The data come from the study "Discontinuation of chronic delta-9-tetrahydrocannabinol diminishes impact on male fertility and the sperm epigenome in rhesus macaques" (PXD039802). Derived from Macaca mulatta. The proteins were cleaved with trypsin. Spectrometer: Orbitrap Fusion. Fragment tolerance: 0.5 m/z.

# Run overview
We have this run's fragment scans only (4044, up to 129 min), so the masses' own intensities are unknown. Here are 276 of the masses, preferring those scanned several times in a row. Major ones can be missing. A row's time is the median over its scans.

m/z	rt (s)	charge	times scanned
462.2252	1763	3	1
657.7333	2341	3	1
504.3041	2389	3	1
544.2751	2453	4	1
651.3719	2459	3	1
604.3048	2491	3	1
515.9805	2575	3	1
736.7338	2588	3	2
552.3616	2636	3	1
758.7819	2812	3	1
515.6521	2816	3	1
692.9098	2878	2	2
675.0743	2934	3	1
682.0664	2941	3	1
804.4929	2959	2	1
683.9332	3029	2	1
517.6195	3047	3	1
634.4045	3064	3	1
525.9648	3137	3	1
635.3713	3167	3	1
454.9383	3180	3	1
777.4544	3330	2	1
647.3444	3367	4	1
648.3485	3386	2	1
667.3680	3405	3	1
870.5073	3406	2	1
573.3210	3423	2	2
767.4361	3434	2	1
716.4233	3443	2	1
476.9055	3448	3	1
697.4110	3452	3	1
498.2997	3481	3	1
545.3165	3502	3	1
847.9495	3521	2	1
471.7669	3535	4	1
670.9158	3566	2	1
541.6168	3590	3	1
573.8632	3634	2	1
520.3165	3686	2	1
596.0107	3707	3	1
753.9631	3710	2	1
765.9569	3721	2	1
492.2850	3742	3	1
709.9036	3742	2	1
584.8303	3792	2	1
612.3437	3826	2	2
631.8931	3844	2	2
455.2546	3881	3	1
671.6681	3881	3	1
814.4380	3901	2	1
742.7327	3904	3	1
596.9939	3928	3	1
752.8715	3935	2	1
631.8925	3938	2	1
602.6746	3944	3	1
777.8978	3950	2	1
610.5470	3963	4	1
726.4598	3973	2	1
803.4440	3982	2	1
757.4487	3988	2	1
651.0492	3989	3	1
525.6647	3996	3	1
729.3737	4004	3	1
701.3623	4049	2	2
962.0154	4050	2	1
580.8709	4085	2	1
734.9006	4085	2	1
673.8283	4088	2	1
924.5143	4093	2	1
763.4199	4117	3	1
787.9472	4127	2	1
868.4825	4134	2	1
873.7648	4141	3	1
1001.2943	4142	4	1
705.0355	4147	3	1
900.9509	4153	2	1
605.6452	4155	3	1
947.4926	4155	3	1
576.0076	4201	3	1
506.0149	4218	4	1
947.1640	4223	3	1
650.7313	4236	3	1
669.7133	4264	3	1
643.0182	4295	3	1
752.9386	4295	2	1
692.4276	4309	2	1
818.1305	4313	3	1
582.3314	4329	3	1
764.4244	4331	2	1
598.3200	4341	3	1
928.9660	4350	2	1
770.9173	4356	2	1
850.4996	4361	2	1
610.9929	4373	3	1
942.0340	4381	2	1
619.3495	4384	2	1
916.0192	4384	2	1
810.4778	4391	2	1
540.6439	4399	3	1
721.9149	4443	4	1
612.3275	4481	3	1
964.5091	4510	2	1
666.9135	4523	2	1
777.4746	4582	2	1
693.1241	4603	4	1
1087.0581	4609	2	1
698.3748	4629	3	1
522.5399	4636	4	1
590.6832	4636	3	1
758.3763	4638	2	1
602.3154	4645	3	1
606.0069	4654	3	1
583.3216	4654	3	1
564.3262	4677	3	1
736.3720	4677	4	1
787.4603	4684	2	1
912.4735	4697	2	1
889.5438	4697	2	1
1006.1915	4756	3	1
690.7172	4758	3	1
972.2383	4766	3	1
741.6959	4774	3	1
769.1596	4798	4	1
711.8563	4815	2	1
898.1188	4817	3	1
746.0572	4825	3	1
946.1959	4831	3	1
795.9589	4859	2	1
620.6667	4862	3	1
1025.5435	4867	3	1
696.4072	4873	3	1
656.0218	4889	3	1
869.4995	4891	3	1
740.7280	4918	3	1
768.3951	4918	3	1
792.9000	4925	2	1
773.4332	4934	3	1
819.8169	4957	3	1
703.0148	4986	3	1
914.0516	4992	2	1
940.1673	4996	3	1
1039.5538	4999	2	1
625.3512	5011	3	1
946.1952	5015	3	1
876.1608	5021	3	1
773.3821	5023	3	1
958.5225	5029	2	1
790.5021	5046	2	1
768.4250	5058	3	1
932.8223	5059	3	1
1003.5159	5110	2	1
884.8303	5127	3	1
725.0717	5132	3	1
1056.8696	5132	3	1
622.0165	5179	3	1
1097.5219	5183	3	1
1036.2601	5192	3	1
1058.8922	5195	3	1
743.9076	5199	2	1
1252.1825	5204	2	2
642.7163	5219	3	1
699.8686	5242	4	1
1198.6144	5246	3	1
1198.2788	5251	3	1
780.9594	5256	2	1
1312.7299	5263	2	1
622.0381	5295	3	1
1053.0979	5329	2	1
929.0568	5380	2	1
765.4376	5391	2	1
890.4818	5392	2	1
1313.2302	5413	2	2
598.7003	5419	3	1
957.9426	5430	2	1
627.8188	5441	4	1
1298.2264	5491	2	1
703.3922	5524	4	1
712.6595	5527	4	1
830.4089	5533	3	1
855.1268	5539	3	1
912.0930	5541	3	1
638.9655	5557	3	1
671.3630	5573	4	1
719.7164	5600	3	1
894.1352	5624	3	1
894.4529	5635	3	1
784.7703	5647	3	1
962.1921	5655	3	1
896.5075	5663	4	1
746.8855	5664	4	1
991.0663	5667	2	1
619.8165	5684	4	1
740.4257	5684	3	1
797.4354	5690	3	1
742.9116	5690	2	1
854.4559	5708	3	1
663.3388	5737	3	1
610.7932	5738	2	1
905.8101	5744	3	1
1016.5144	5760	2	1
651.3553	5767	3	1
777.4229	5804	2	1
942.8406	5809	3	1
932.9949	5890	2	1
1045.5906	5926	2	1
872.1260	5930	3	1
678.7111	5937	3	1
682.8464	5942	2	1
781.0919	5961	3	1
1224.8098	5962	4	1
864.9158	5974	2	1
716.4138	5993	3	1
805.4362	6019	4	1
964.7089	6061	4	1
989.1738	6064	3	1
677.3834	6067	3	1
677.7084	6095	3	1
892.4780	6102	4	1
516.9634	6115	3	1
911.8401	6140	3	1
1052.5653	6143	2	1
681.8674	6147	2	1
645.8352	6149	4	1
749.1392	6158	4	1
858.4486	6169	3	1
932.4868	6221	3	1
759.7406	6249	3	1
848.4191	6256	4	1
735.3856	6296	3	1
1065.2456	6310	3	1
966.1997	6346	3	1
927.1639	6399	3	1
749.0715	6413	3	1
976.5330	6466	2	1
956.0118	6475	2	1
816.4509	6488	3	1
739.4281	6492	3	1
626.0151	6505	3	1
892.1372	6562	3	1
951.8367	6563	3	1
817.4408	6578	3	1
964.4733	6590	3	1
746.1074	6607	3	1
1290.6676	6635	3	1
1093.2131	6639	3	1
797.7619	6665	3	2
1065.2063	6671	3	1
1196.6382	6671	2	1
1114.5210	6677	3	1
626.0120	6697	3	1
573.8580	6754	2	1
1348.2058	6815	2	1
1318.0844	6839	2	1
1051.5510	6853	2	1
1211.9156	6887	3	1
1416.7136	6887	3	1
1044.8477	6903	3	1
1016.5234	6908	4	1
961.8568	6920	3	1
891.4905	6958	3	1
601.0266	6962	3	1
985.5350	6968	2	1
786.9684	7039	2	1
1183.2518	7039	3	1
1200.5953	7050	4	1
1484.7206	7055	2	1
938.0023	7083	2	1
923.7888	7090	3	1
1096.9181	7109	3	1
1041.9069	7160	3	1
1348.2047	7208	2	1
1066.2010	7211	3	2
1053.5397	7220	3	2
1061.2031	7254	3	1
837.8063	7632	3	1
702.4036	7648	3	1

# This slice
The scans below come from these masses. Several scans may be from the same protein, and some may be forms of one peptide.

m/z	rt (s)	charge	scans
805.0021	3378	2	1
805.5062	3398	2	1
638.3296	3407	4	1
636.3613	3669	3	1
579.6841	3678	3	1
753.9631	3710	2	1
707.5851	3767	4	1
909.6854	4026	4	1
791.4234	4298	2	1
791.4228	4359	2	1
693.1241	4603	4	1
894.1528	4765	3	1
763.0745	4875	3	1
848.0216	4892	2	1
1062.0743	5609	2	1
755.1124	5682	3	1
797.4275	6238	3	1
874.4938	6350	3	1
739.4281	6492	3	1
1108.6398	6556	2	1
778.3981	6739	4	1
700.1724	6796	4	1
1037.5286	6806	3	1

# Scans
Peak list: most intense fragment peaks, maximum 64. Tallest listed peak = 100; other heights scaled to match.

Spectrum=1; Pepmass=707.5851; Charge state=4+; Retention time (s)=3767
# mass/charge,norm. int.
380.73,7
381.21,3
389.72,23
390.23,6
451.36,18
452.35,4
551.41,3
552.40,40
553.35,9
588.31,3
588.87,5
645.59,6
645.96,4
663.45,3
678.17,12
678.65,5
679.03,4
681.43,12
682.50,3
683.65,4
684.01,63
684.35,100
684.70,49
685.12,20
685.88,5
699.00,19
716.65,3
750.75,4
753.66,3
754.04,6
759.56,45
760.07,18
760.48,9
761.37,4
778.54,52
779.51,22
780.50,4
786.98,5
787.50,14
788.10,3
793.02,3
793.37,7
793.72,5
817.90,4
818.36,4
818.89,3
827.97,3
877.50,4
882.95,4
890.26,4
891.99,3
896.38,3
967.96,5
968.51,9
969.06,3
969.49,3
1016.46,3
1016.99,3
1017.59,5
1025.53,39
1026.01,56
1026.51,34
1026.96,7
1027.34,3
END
Candidate peptides:
- [TMTpro]-YFYVC[Carbamidomethyl]HYC[Carbamidomethyl]HEGNDPETK[TMTpro] | very high
From: Cysteine-rich secretory protein 1 (CRISP1, Q9XSD3)
Interpreted peaks:
451.36 → y1
552.40 → y2
681.43 → y3
778.54 → y4
877.50 → b4
817.90 → b9 2+
759.56 → b15 3+
663.45 → y3-H2O
389.72 → y4 2+ or b3 2+
684.01 → y14 3+ or b13 3+
1025.53 → y14 2+ or b13 2+
452.35 → y1 isotope
553.35 → y2 isotope
682.50 → y3 isotope
779.51 → y4 isotope

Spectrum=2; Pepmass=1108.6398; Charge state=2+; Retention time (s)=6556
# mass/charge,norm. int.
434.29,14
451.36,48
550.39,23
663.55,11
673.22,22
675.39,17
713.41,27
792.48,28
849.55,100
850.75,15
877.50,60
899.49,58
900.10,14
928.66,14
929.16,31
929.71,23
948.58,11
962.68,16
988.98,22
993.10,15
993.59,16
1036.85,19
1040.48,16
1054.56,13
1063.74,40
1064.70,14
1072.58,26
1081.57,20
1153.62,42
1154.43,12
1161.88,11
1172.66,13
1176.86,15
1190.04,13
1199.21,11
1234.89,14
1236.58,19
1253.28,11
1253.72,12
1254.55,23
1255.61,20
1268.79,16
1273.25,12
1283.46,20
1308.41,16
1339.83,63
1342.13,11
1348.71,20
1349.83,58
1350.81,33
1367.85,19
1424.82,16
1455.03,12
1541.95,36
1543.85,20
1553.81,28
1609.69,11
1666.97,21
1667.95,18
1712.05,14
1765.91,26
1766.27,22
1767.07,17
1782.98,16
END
Candidate peptides:
- [TMTpro]-EAGISDYLTIGELVK[TMTpro] | very high
From: Alpha-L-fucosidase (FUCA2, A0A5F8AA32)
Interpreted peaks:
451.36 → y1
550.39 → y2
663.55 → y3
792.48 → y4
849.55 → y5
962.68 → y6
1063.74 → y7
1176.86 → y8
1339.83 → y9
1541.95 → y11
1712.05 → y13
1782.98 → y14
434.29 → b1
675.39 → b4
877.50 → b6
1040.48 → b7
1153.62 → b8
1254.55 → b9
1367.85 → b10
1424.82 → b11
1553.81 → b12
1666.97 → b13
1765.91 → b14
1236.58 → b9-H2O
1349.83 → b10-H2O
1064.70 → y7 isotope
1154.43 → b8 isotope
1255.61 → b9 isotope
1350.81 → b10-H2O isotope
1667.95 → b13 isotope

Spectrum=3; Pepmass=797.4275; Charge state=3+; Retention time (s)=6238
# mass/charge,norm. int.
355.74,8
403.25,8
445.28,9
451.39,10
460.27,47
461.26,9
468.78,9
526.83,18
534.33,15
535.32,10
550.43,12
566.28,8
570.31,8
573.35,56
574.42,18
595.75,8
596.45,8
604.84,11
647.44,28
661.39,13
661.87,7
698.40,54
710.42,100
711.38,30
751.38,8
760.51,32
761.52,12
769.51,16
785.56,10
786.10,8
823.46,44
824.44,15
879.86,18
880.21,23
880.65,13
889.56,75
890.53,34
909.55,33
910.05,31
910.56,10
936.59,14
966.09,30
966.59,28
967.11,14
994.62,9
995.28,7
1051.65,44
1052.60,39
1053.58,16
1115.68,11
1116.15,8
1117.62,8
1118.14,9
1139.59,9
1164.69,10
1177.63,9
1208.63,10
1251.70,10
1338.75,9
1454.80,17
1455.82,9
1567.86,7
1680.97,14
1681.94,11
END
Candidate peptides:
- [TMTpro]-NDLLEYSSLDLLHLGNNR | very high
From: SLIT and NTRK like family member 2 (SLITRK2, G7NRX2)
Interpreted peaks:
403.25 → y3
460.27 → y4
573.35 → y5
710.42 → y6
355.74 → y6 2+
823.46 → y7
936.59 → y8
468.78 → y8 2+
1164.69 → y10
1251.70 → y11
1338.75 → y12
751.38 → y13 2+
534.33 → b2
647.44 → b3
760.51 → b4
889.56 → b5
445.28 → b5 2+
1139.59 → b7
570.31 → b7 2+
1454.80 → b10
1567.86 → b11
1680.97 → b12
909.55 → b13 2+
966.09 → b14 2+
994.62 → b15 2+
1208.63 → b8-H2O
1051.65 → y9 or b16 2+
461.26 → y4 isotope
574.42 → y5 isotope
711.38 → y6 isotope
761.52 → b4 isotope
824.44 → y7 isotope
890.53 → b5 isotope
1455.82 → b10 isotope
1681.94 → b12 isotope

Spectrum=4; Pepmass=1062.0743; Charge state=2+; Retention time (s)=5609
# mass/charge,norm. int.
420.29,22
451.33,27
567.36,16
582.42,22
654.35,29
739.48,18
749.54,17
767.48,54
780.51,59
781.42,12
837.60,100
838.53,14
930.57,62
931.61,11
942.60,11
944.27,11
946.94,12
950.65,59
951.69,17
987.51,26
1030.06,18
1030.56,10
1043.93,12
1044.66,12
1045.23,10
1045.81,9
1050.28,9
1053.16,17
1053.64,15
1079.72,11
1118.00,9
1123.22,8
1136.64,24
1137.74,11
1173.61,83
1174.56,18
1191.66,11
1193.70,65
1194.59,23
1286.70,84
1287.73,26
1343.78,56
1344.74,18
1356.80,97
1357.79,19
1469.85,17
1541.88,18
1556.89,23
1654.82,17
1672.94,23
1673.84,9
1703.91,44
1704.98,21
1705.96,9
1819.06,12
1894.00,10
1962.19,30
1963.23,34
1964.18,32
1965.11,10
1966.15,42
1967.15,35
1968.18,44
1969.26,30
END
Candidate peptides:
- [TMTpro]-DFSIYGGELGPTMK[TMTpro] | very high
From: Long-chain-fatty-acid--CoA ligase ACSBG2 (ACSBG2, F6YKP9)
Interpreted peaks:
451.33 → y1
582.42 → y2
780.51 → y4
837.60 → y5
950.65 → y6
1079.72 → y7
1136.64 → y8
1193.70 → y9
1356.80 → y10
1469.85 → y11
1556.89 → y12
1703.91 → y13
420.29 → b1
567.36 → b2
654.35 → b3
767.48 → b4
930.57 → b5
987.51 → b6
1044.66 → b7
1173.61 → b8
1286.70 → b9
1343.78 → b10
1541.88 → b12
1672.94 → b13
749.54 → b4-H2O
1654.82 → b13-H2O
739.48 → a4
1053.16 → prec-H2O 2+
781.42 → y4 isotope
838.53 → y5 isotope
931.61 → b5 isotope
951.69 → y6 isotope
1137.74 → y8 isotope
1174.56 → b8 isotope
1194.59 → y9 isotope
1287.73 → b9 isotope
1344.74 → b10 isotope
1357.79 → y10 isotope
1673.84 → b13 isotope
1704.98 → y13 isotope

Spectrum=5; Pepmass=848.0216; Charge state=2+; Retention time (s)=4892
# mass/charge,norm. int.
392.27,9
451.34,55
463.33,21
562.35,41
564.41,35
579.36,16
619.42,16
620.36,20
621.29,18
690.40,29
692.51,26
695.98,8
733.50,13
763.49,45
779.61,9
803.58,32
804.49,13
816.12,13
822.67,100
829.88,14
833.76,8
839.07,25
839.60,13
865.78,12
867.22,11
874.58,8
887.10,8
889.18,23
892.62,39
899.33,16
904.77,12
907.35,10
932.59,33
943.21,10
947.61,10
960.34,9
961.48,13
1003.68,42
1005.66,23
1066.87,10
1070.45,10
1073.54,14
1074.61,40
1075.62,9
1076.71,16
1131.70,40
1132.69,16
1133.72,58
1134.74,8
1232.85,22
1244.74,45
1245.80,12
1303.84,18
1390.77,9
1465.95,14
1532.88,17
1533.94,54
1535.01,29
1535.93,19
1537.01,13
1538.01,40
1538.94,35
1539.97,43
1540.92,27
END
Candidate peptides: no reliable match

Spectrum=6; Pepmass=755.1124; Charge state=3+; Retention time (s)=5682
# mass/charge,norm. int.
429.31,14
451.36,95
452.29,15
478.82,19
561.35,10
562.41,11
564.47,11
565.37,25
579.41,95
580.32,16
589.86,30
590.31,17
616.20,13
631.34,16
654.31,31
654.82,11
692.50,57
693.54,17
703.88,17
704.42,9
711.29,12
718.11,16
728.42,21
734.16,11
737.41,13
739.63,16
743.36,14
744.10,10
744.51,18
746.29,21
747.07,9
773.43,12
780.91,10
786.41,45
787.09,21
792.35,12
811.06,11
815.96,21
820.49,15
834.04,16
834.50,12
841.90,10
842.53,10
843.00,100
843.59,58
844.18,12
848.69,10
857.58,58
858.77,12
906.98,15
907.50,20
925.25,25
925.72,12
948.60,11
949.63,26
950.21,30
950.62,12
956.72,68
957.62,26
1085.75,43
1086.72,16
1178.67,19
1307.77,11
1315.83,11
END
Candidate peptides:
- [TMTpro]-VNILLVEN[Deamidated]DQQLQK[TMTpro] | high
- [TMTpro]-VNILLVENDQ[Deamidated]QLQK[TMTpro] | very low
From: Long-chain-fatty-acid--CoA ligase ACSBG2 (ACSBG2, F6YKP9)
Interpreted peaks, assuming the first:
451.36 → y1
579.41 → y2
692.50 → y3
820.49 → y4
948.60 → y5
1178.67 → y7
589.86 → y7 2+
1307.77 → y8
654.31 → y8 2+
703.88 → y9 2+
631.34 → b3
744.51 → b4
857.58 → b5
956.72 → b6
1085.75 → b7
1315.83 → b9
786.41 → b11 2+
843.00 → b12 2+
907.50 → b13 2+
562.41 → y2-NH3
834.04 → b12-H2O 2+
452.29 → y1 isotope
580.32 → y2 isotope
693.54 → y3 isotope
858.77 → b5 isotope
957.62 → b6 isotope
1086.72 → b7 isotope

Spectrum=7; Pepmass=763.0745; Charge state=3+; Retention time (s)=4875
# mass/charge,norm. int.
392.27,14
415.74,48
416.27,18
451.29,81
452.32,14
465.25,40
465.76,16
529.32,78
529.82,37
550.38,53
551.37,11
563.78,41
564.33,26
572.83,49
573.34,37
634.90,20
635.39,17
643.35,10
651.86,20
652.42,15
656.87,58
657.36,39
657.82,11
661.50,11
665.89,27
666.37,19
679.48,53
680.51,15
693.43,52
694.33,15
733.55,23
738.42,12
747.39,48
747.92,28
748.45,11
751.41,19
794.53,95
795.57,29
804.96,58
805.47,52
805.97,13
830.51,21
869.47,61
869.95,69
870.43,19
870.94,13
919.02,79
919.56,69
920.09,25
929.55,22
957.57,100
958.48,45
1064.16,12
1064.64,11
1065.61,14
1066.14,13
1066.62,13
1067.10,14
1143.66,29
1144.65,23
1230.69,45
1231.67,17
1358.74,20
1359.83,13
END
Candidate peptides:
- [TMTpro]-SPGFHVQSWYDEVK[TMTpro] | very high
From: Cysteine-rich secretory protein LCCL domain-containing 2 (CRISPLD2, I0FG20)
Interpreted peaks:
451.29 → y1
550.38 → y2
679.48 → y3
794.53 → y4
957.57 → y5
1143.66 → y6
1230.69 → y7
1358.74 → y8
392.27 → b1
693.43 → b4
830.51 → b5
415.74 → b5 2+
929.55 → b6
465.25 → b6 2+
529.32 → b7 2+
572.83 → b8 2+
665.89 → b9 2+
747.39 → b10 2+
804.96 → b11 2+
869.47 → b12 2+
919.02 → b13 2+
661.50 → y3-H2O
656.87 → b9-H2O 2+
738.42 → b10-H2O 2+
452.32 → y1 isotope
551.37 → y2 isotope
680.51 → y3 isotope
694.33 → b4 isotope
795.57 → y4 isotope
958.48 → y5 isotope
1231.67 → y7 isotope
1359.83 → y8 isotope

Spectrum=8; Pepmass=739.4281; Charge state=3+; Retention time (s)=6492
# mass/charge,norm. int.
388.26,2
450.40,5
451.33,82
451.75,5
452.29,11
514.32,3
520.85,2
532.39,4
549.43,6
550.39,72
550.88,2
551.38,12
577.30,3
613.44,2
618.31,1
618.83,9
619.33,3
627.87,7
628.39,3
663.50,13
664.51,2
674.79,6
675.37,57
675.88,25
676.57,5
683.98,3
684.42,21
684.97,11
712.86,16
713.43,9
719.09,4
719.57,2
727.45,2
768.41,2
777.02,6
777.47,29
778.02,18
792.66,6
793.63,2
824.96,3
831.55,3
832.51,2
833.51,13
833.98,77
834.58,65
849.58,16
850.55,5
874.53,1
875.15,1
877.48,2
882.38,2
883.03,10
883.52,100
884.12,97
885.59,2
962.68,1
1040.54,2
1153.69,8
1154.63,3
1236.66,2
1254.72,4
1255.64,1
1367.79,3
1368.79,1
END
Same neutral mass as scan 2, at another charge. Shared peaks include scan 2's b9, b10, y1, y2, y3, y4, y5 and y6.
Candidate peptides:
- [TMTpro]-EAGISDYLTIGELVK[TMTpro] | very high
From: Alpha-L-fucosidase (FUCA2, A0A5F8AA32)
Interpreted peaks:
451.33 → y1
550.39 → y2
663.50 → y3
792.66 → y4
849.58 → y5
962.68 → y6
877.48 → b6
1040.54 → b7
1153.69 → b8
577.30 → b8 2+
1254.72 → b9
627.87 → b9 2+
1367.79 → b10
684.42 → b10 2+
712.86 → b11 2+
777.47 → b12 2+
833.98 → b13 2+
883.52 → b14 2+
831.55 → y5-H2O
719.09 → y10-H2O 2+
883.03 → y14-H2O 2+
618.83 → b9-H2O 2+
824.96 → b13-H2O 2+
675.37 → b4 or b10-H2O 2+
664.51 → y3 isotope
793.63 → y4 isotope
832.51 → y5-H2O isotope
850.55 → y5 isotope
1154.63 → b8 isotope
1255.64 → b9 isotope
1368.79 → b10 isotope

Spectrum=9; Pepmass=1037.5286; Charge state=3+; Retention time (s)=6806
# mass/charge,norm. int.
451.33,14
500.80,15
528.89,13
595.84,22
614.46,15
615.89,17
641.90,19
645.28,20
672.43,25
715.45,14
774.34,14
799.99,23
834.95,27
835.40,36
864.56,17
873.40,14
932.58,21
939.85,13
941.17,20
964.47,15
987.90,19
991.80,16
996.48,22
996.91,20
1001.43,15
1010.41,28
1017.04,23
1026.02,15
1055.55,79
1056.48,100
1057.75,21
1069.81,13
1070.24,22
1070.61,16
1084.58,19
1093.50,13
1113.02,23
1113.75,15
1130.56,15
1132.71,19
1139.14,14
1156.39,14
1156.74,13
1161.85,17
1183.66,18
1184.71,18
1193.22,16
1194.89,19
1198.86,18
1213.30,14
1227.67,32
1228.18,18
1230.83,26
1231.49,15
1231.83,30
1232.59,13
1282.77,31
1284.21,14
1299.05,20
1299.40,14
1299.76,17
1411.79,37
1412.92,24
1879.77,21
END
Candidate peptides:
- [TMTpro]-GFYPSDIVVEWASNGQPEN[Deamidated]TYK[TMTpro] | moderate
- [TMTpro]-GFYPSDIVVEWASNGQ[Deamidated]PENTYK[TMTpro] | very low
- [TMTpro]-GFYPSDIVVEWASN[Deamidated]GQPENTYK[TMTpro] | very low
From: Ig-like domain-containing protein (F7HL06)
Interpreted peaks, assuming the first:
451.33 → y1
614.46 → y2
715.45 → y3
1056.48 → y6
528.89 → y6 2+
1070.61 → y16 2+
672.43 → b3
1084.58 → b7
1183.66 → b8
1282.77 → b9
1411.79 → b10
835.40 → b12 2+
1198.86 → b19 2+
964.47 → y14 2+ or b15 2+
1412.92 → b10 isotope

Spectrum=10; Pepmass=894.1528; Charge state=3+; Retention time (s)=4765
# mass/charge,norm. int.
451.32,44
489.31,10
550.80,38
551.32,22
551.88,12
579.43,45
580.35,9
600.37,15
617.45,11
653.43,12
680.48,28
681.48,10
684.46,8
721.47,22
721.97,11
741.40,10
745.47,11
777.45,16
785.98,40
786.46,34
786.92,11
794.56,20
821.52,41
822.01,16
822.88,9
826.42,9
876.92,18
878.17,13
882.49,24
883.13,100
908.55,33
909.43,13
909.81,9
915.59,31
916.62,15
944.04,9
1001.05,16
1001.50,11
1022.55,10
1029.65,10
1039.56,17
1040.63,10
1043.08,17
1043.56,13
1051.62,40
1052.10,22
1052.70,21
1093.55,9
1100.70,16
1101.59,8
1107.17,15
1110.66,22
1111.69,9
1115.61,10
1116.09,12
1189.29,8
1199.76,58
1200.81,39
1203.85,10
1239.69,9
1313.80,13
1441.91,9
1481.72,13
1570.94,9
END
Candidate peptides:
- [TMTpro]-AIQQGINAVNQEAMNNTQK[TMTpro] | very high
From: Long-chain-fatty-acid--CoA ligase ACSBG2 (ACSBG2, F6YKP9)
Interpreted peaks:
451.32 → y1
579.43 → y2
680.48 → y3
794.56 → y4
908.55 → y5
1039.56 → y6
1110.66 → y7
1239.69 → y8
684.46 → y9 2+
1481.72 → y10
741.40 → y10 2+
826.42 → y12 2+
489.31 → b2
617.45 → b3
745.47 → b4
915.59 → b6
1029.65 → b7
1100.70 → b8
1199.76 → b9
1313.80 → b10
1441.91 → b11
721.47 → b11 2+
1570.94 → b12
785.98 → b12 2+
821.52 → b13 2+
944.04 → b15 2+
1001.05 → b16 2+
1051.62 → b17 2+
1115.61 → b18 2+
1022.55 → y6-NH3
878.17 → b14-H2O 2+
600.37 → b9 2+ or b3-NH3
580.35 → y2 isotope
681.48 → y3 isotope
909.43 → y5 isotope
916.62 → b6 isotope
1040.63 → y6 isotope
1101.59 → b8 isotope
1111.69 → y7 isotope
1200.81 → b9 isotope

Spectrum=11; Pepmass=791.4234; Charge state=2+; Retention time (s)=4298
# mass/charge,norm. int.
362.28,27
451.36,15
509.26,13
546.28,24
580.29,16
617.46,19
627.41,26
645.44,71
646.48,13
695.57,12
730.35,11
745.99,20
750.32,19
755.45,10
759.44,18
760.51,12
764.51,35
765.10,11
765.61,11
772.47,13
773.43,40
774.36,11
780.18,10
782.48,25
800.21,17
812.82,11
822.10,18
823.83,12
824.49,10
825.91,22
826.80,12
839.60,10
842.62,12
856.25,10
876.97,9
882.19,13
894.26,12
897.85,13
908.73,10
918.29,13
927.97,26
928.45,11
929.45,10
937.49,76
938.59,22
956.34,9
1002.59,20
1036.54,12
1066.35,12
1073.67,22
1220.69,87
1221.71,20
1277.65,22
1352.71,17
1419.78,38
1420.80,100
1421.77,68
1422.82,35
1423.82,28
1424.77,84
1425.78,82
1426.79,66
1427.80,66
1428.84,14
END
Candidate peptides:
- [TMTpro]-GPSVFPLASC[Carbamidomethyl]SR | high
From: Ig-like domain-containing protein (F7HL06)
Interpreted peaks:
509.26 → y4
580.29 → y5
937.49 → y8
1036.54 → y9
1220.69 → y11
362.28 → b1
546.28 → b3
645.44 → b4
1002.59 → b7
1073.67 → b8
773.43 → y7-NH3
627.41 → b4-H2O
617.46 → a4
764.51 → a5
782.48 → prec-H2O 2+
646.48 → b4 isotope
774.36 → y7-NH3 isotope
938.59 → y8 isotope
1221.71 → y11 isotope

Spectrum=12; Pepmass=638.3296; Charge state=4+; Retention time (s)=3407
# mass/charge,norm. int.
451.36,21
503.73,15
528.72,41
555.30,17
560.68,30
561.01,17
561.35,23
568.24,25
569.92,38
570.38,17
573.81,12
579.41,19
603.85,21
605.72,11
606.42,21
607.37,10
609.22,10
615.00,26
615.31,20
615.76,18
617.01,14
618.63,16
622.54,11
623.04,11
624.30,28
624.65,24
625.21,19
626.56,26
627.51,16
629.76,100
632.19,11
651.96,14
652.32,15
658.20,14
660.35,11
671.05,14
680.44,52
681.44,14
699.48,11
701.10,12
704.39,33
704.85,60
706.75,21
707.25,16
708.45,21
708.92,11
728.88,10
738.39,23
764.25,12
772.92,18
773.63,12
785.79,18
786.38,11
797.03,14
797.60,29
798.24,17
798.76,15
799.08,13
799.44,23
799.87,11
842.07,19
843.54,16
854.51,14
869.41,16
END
Candidate peptides:
- [TMTpro]-SC[Carbamidomethyl]SVMHEALHNHYTQK[TMTpro] | very high
From: Ig-like domain-containing protein (F7HL06)
Interpreted peaks:
451.36 → y1
579.41 → y2
680.44 → y3
843.54 → y4
708.45 → y9 2+
772.92 → y10 2+
738.39 → b4
869.41 → b5
603.85 → b8 2+
660.35 → b9 2+
728.88 → b10 2+
854.51 → b12 2+
569.92 → b12 3+
681.44 → y3 isotope

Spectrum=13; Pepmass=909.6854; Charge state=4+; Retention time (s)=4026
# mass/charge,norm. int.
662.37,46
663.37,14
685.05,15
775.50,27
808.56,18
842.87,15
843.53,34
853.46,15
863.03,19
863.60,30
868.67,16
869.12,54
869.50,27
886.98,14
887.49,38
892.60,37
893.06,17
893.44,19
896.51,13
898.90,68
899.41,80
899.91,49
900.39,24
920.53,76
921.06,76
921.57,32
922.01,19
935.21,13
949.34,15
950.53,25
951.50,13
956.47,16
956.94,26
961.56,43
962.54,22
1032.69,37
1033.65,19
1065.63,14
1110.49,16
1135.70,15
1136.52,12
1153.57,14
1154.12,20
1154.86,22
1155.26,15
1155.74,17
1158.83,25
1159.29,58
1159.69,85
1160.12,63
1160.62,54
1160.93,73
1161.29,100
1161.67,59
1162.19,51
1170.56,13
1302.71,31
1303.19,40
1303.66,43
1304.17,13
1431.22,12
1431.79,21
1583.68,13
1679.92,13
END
Candidate peptides:
- [TMTpro]-GNWIGEAPYK[TMTpro]N[Deamidated]GRPC[Carbamidomethyl]SEC[Carbamidomethyl]PPSYGGGC[Carbamidomethyl]R | very high
From: Cysteine-rich secretory protein LCCL domain-containing 2 (CRISPLD2, I0FG20)
Interpreted peaks:
853.46 → y8
950.53 → y9
1110.49 → y10
1583.68 → y14
898.90 → y16 2+
956.47 → y17 2+
1302.71 → y20 2+
869.12 → y20 3+
892.60 → y21 3+
1431.22 → y23 2+
662.37 → b3
775.50 → b4
961.56 → b6
1032.69 → b7
920.53 → b11 2+
949.34 → b12 2+
1154.86 → b26 3+
863.03 → b10 2+ or y20-H2O 3+
663.37 → b3 isotope
951.50 → y9 isotope
962.54 → b6 isotope
1033.65 → b7 isotope

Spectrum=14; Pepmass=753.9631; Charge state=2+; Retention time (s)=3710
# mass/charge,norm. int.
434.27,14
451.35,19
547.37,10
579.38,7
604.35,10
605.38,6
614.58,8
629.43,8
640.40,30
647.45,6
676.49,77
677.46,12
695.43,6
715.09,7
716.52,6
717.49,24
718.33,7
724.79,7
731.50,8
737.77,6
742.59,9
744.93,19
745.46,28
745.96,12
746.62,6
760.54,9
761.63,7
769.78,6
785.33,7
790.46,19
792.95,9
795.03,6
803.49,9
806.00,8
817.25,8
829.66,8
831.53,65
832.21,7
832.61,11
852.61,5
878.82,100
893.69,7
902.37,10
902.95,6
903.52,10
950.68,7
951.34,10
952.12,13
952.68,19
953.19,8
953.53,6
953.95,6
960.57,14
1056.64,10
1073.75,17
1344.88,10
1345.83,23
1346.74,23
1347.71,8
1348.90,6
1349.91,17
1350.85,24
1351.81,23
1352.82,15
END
Candidate peptides:
- [TMTpro]-ELGLNPQK[TMTpro] | very high
From: Acetyl-CoA acetyltransferase 2 (ACAT2, F6TAZ6)
Interpreted peaks:
451.35 → y1
579.38 → y2
676.49 → y3
790.46 → y4
903.52 → y5
960.57 → y6
1073.75 → y7
434.27 → b1
547.37 → b2
604.35 → b3
717.49 → b4
831.53 → b5
1056.64 → b7
803.49 → a5
744.93 → prec-H2O 2+
677.46 → y3 isotope
718.33 → b4 isotope

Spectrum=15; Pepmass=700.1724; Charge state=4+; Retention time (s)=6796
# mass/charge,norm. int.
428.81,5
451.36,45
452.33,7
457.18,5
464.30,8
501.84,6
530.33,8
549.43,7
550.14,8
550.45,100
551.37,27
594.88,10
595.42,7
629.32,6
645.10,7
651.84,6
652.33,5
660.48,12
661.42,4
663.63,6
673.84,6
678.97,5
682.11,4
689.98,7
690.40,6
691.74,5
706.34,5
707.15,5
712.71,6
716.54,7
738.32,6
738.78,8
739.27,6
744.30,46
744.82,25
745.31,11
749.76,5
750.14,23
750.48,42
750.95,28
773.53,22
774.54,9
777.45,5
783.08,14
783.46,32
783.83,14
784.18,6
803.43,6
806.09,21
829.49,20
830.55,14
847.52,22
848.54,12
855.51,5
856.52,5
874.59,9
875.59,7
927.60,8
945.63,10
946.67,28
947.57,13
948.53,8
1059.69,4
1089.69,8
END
Candidate peptides:
- [TMTpro]-EILITAGGENVPPIPVETLVK[TMTpro] | high
From: Long-chain-fatty-acid--CoA ligase ACSBG2 (ACSBG2, F6YKP9)
Interpreted peaks:
451.36 → y1
550.45 → y2
663.63 → y3
1089.69 → y7
660.48 → b3
773.53 → b4
874.59 → b5
945.63 → b6
1059.69 → b8
594.88 → b9 2+
750.14 → b12 2+
530.33 → b8 2+ or b2-NH3
452.33 → y1 isotope
551.37 → y2 isotope
661.42 → b3 isotope
774.54 → b4 isotope

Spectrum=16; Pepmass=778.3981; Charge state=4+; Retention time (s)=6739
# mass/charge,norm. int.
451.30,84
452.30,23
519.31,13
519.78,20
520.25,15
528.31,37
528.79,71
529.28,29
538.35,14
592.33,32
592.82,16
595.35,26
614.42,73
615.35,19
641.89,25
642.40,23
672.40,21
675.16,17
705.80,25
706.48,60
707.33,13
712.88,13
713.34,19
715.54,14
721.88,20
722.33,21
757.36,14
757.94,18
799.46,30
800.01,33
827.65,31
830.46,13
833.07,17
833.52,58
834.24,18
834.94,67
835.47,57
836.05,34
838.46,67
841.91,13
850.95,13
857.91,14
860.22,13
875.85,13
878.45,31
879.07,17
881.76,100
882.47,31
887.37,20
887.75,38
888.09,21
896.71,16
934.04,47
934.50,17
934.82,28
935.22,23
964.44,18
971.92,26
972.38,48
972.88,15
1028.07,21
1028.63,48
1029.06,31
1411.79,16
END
Candidate peptides:
- [TMTpro]-GFYPSDIVVEWASNGQPEN[Deamidated]TYK[TMTpro] | moderate
- [TMTpro]-GFYPSDIVVEWASNGQ[Deamidated]PENTYK[TMTpro] | very low
- [TMTpro]-GFYPSDIVVEWASN[Deamidated]GQPENTYK[TMTpro] | very low
From: Ig-like domain-containing protein (F7HL06)
Interpreted peaks, assuming the first:
451.30 → y1
614.42 → y2
715.54 → y3
830.46 → y4
528.79 → y6 2+
721.88 → y10 2+
757.36 → y11 2+
672.40 → b3
1411.79 → b10
799.46 → b11 2+
834.94 → b12 2+
878.45 → b13 2+
1028.07 → b16 2+
838.46 → b5-H2O
964.44 → y14 2+ or b15 2+
452.30 → y1 isotope
615.35 → y2 isotope

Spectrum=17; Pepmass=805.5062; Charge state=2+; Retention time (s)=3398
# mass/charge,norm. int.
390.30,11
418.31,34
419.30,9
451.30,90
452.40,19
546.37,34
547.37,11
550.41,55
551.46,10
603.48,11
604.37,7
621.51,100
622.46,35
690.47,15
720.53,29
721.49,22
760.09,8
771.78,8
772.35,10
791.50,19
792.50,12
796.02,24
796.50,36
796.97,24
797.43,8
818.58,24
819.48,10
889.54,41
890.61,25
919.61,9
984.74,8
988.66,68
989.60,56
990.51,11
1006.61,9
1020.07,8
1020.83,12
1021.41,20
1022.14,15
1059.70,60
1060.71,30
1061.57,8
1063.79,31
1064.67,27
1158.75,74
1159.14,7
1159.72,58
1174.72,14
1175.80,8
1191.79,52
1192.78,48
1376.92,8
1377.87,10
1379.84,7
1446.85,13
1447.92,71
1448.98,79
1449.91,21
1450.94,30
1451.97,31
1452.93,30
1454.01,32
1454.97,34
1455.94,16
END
Candidate peptides:
- [TMTpro]-IQGSQAVAVK[TMTpro] picked at isotope +1 | very high
From: Podocalyxin (PODXL, A0A5F7ZB91)
Interpreted peaks:
451.30 → y1
550.41 → y2
621.51 → y3
720.53 → y4
791.50 → y5
919.61 → y6
1006.61 → y7
1063.79 → y8
1191.79 → y9
418.31 → b1
546.37 → b2
690.47 → b4
818.58 → b5
889.54 → b6
988.66 → b7
1059.70 → b8
1158.75 → b9
1174.72 → y9-NH3
390.30 → a1
603.48 → b3 or y3-H2O
796.02 → prec-H2O 2+
419.30 → b1 isotope
452.40 → y1 isotope
547.37 → b2 isotope
551.46 → y2 isotope
622.46 → y3 isotope
792.50 → y5 isotope
819.48 → b5 isotope
890.61 → b6 isotope
1060.71 → b8 isotope
1175.80 → y9-NH3 isotope
1192.78 → y9 isotope

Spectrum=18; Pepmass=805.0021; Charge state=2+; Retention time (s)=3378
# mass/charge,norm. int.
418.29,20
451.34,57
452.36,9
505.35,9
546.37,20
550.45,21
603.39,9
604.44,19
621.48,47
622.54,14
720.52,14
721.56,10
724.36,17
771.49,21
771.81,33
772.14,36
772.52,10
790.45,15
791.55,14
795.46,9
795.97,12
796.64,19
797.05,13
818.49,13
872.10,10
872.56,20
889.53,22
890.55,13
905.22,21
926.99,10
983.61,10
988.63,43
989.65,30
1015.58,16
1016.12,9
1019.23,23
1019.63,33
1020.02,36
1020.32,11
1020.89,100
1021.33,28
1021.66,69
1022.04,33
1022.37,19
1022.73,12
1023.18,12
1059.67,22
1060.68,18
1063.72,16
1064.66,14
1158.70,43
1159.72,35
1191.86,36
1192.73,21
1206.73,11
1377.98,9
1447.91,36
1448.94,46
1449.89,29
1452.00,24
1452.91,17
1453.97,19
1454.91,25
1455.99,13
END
Candidate peptides:
- [TMTpro]-IQGSQAVAVK[TMTpro] | very high
From: Podocalyxin (PODXL, A0A5F7ZB91)
Interpreted peaks:
451.34 → y1
550.45 → y2
621.48 → y3
720.52 → y4
791.55 → y5
1063.72 → y8
1191.86 → y9
418.29 → b1
546.37 → b2
603.39 → b3
818.49 → b5
889.53 → b6
988.63 → b7
1059.67 → b8
1158.70 → b9
604.44 → y3-NH3
872.56 → b6-NH3
795.97 → prec-H2O 2+
452.36 → y1 isotope
622.54 → y3 isotope
890.55 → b6 isotope
989.65 → b7 isotope
1060.68 → b8 isotope
1064.66 → y8 isotope
1159.72 → b9 isotope
1192.73 → y9 isotope

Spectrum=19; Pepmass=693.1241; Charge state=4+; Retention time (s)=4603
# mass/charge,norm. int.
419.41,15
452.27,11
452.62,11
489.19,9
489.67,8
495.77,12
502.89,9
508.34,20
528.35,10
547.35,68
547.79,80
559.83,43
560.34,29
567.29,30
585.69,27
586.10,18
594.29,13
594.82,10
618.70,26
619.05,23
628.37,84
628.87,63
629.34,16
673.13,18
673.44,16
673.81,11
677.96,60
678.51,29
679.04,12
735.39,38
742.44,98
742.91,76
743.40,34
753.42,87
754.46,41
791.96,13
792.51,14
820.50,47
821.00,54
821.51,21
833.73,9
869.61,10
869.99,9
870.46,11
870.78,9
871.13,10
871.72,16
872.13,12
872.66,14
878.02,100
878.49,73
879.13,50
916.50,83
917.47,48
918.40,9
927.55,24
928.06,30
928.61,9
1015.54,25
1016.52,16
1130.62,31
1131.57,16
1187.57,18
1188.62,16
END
Candidate peptides:
- [TMTpro]-FN[Deamidated]WYVDGVEVHNAQTK[TMTpro]PR | very high
From: Ig-like domain-containing protein (F7HL06)
Interpreted peaks:
502.89 → y6 2+
559.83 → y7 2+
628.37 → y8 2+
677.96 → y9 2+
742.44 → y10 2+
791.96 → y11 2+
820.50 → y12 2+
547.35 → y12 3+
878.02 → y13 2+
927.55 → y14 2+
619.05 → y14 3+
452.27 → b1
567.29 → b2
753.42 → b3
916.50 → b4
1015.54 → b5
1130.62 → b6
1187.57 → b7
833.73 → b16 3+
735.39 → y16 3+ or b3-H2O
754.46 → b3 isotope
917.47 → b4 isotope
1016.52 → b5 isotope
1131.57 → b6 isotope
1188.62 → b7 isotope

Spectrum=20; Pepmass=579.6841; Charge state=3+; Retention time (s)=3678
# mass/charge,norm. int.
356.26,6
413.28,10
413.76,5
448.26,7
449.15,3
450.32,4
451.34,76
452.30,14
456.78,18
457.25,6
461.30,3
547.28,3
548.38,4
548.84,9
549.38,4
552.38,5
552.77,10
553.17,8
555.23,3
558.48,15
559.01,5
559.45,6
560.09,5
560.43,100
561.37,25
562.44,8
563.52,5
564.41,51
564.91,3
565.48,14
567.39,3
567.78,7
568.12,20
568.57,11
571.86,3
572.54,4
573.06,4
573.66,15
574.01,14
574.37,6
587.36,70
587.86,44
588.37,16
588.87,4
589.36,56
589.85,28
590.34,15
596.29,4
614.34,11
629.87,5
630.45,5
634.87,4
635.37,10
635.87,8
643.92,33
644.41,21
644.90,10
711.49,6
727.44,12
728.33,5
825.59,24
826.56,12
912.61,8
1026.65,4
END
Candidate peptides:
- [TMTpro]-GVVPPASNM[Oxidation]LK[TMTpro] | high
From: Cysteine-rich secretory protein 1 (CRISP1, Q9XSD3)
Interpreted peaks:
451.34 → y1
564.41 → y2
711.49 → y3
356.26 → y3 2+
589.36 → y8 2+
461.30 → b2
560.43 → b3
1026.65 → b8
587.36 → b9 2+
643.92 → b10 2+
413.28 → b6 2+ or y4 2+
456.78 → y5 2+ or b7 2+
825.59 → b6 or y4
574.01 → prec-H2O 3+
452.30 → y1 isotope
561.37 → b3 isotope

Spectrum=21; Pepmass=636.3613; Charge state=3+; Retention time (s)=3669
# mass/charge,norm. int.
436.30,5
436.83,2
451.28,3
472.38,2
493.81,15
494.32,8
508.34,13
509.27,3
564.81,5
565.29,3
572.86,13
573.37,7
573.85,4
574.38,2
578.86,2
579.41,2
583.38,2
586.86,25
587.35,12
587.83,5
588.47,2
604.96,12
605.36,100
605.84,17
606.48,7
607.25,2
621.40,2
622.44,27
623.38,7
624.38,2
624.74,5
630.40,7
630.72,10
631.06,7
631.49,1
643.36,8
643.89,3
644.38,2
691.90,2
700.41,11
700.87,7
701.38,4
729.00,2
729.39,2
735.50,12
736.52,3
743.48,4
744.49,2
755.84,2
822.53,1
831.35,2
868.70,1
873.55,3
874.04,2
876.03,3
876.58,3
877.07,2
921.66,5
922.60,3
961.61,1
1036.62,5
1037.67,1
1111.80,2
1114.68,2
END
Candidate peptides:
- [TMTpro]-TVTHQDWLNGK[TMTpro] | very high
From: Ig-like domain-containing protein (F7HL06)
Interpreted peaks:
451.28 → y1
508.34 → y2
622.44 → y3
735.50 → y4
921.66 → y5
1036.62 → y6
743.48 → b4
436.30 → b5 2+
493.81 → b6 2+
586.86 → b7 2+
643.36 → b8 2+
700.41 → b9 2+
729.00 → b10 2+
605.36 → y3-NH3
630.72 → prec-H2O 3+
509.27 → y2 isotope
623.38 → y3 isotope
736.52 → y4 isotope
744.49 → b4 isotope
922.60 → y5 isotope
1037.67 → y6 isotope

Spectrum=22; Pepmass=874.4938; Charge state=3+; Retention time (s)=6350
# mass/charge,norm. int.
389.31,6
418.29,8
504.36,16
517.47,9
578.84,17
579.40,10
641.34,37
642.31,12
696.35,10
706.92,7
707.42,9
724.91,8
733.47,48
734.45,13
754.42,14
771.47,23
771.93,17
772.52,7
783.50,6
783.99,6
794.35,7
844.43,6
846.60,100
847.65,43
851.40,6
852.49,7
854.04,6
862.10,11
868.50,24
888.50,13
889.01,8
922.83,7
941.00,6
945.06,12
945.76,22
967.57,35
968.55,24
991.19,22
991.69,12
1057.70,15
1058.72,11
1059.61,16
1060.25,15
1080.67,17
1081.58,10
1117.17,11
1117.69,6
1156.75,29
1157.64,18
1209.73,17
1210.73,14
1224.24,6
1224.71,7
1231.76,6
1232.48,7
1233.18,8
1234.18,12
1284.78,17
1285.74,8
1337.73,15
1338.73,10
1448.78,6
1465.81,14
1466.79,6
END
Candidate peptides:
- [TMTpro]-LVTDLPNVQQEIVNIHN[Deamidated]TLR | very high
From: Cysteine-rich secretory protein 1 (CRISP1, Q9XSD3)
Interpreted peaks:
389.31 → y3
504.36 → y4
641.34 → y5
754.42 → y6
868.50 → y7
967.57 → y8
1080.67 → y9
1209.73 → y10
1337.73 → y11
1465.81 → y12
888.50 → y15 2+
945.06 → y16 2+
418.29 → b1
517.47 → b2
846.60 → b5
1057.70 → b7
1156.75 → b8
578.84 → b8 2+
1284.78 → b9
706.92 → b10 2+
771.47 → b11 2+
991.19 → b15 2+
1059.61 → b16 2+
1117.17 → b17 2+
1224.24 → b19 2+
851.40 → y7-NH3
1448.78 → y12-NH3
733.47 → b4 or y12 2+
642.31 → y5 isotope
847.65 → b5 isotope
968.55 → y8 isotope
1058.72 → b7 isotope
1081.58 → y9 isotope
1157.64 → b8 isotope
1210.73 → y10 isotope
1285.74 → b9 isotope
1338.73 → y11 isotope
1466.79 → y12 isotope

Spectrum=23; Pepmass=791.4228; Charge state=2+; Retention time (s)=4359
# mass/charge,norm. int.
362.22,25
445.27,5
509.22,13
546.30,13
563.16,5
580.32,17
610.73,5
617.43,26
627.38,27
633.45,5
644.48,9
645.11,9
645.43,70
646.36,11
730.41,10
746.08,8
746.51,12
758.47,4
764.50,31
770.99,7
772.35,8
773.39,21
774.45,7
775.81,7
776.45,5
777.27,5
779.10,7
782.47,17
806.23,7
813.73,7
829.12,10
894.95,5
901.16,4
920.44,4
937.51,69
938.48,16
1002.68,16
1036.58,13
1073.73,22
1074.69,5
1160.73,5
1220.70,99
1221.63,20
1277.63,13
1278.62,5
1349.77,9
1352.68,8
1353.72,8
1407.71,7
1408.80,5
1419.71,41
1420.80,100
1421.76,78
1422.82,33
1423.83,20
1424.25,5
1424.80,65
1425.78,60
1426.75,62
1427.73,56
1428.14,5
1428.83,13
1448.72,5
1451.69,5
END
The same precursor as scan 11. The peaks in common include that scan's b4, b7, b8, y4, y5, y8, y9 and y11.
Candidate peptides:
- [TMTpro]-GPSVFPLASC[Carbamidomethyl]SR | very high
From: Ig-like domain-containing protein (F7HL06)
Interpreted peaks:
509.22 → y4
580.32 → y5
937.51 → y8
1036.58 → y9
1220.70 → y11
362.22 → b1
546.30 → b3
645.43 → b4
1002.68 → b7
1073.73 → b8
1160.73 → b9
1407.71 → b11
772.35 → y7-H2O
773.39 → y7-NH3
920.44 → y8-NH3
627.38 → b4-H2O
617.43 → a4
764.50 → a5
782.47 → prec-H2O 2+
646.36 → b4 isotope
938.48 → y8 isotope
1074.69 → b8 isotope
1221.63 → y11 isotope
1408.80 → b11 isotope

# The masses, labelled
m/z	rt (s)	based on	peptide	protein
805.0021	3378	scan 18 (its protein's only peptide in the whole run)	[TMTpro]-IQGSQAVAVK[TMTpro]	PODXL (rests on one peptide)
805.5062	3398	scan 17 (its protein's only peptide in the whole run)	[TMTpro]-IQGSQAVAVK[TMTpro] picked at isotope +1	PODXL (rests on one peptide)
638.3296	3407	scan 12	[TMTpro]-SC[Carbamidomethyl]SVMHEALHNHYTQK[TMTpro]	Ig-like domain-containing protein (F7HL06)
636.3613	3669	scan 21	[TMTpro]-TVTHQDWLNGK[TMTpro]	Ig-like domain-containing protein (F7HL06)
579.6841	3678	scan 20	[TMTpro]-GVVPPASNM[Oxidation]LK[TMTpro]	CRISP1
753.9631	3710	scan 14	[TMTpro]-ELGLNPQK[TMTpro]	ACAT2
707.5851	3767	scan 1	[TMTpro]-YFYVC[Carbamidomethyl]HYC[Carbamidomethyl]HEGNDPETK[TMTpro]	CRISP1
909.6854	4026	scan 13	[TMTpro]-GNWIGEAPYK[TMTpro]N[Deamidated]GRPC[Carbamidomethyl]SEC[Carbamidomethyl]PPSYGGGC[Carbamidomethyl]R	CRISPLD2
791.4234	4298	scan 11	[TMTpro]-GPSVFPLASC[Carbamidomethyl]SR	Ig-like domain-containing protein (F7HL06)
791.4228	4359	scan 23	[TMTpro]-GPSVFPLASC[Carbamidomethyl]SR	Ig-like domain-containing protein (F7HL06)
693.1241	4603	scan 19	[TMTpro]-FN[Deamidated]WYVDGVEVHNAQTK[TMTpro]PR	Ig-like domain-containing protein (F7HL06)
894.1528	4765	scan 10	[TMTpro]-AIQQGINAVNQEAMNNTQK[TMTpro]	ACSBG2
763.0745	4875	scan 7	[TMTpro]-SPGFHVQSWYDEVK[TMTpro]	CRISPLD2
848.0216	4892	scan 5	unlabelled	-
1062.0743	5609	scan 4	[TMTpro]-DFSIYGGELGPTMK[TMTpro]	ACSBG2
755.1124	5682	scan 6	[TMTpro]-VNILLVEN[Deamidated]DQQLQK[TMTpro] (site uncertain)	ACSBG2
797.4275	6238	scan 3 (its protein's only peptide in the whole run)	[TMTpro]-NDLLEYSSLDLLHLGNNR	SLITRK2 (rests on one peptide)
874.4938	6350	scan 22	[TMTpro]-LVTDLPNVQQEIVNIHN[Deamidated]TLR	CRISP1
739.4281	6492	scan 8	[TMTpro]-EAGISDYLTIGELVK[TMTpro]	FUCA2
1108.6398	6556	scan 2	[TMTpro]-EAGISDYLTIGELVK[TMTpro]	FUCA2
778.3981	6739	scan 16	[TMTpro]-GFYPSDIVVEWASNGQPEN[Deamidated]TYK[TMTpro] (site uncertain)	Ig-like domain-containing protein (F7HL06)
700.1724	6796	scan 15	[TMTpro]-EILITAGGENVPPIPVETLVK[TMTpro]	ACSBG2
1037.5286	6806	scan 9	[TMTpro]-GFYPSDIVVEWASNGQPEN[Deamidated]TYK[TMTpro] (site uncertain)	Ig-like domain-containing protein (F7HL06)

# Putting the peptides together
- Scans 1, 20 and 22: 3 peptides of Cysteine-rich secretory protein 1 (CRISP1, Q9XSD3). These scans cover residues 33-52, 54-64 and 169-185 of its 249 residues.
- Scans 4, 6, 10 and 15: 4 peptides of Long-chain-fatty-acid--CoA ligase ACSBG2 (ACSBG2, F6YKP9). These scans cover residues 123-136, 484-504, 576-594 and 604-617 of its 637 residues.
- Scans 7 and 13: 2 peptides of Cysteine-rich secretory protein LCCL domain-containing 2 (CRISPLD2, I0FG20). These scans cover residues 123-136 and 204-230 of its 497 residues.
- Scans 9, 11, 12, 16, 19, 21 and 23: 5 peptides of Ig-like domain-containing protein (F7HL06). These scans cover residues 43-54, 192-209, 224-234, 288-309 and 341-356 of its 438 residues.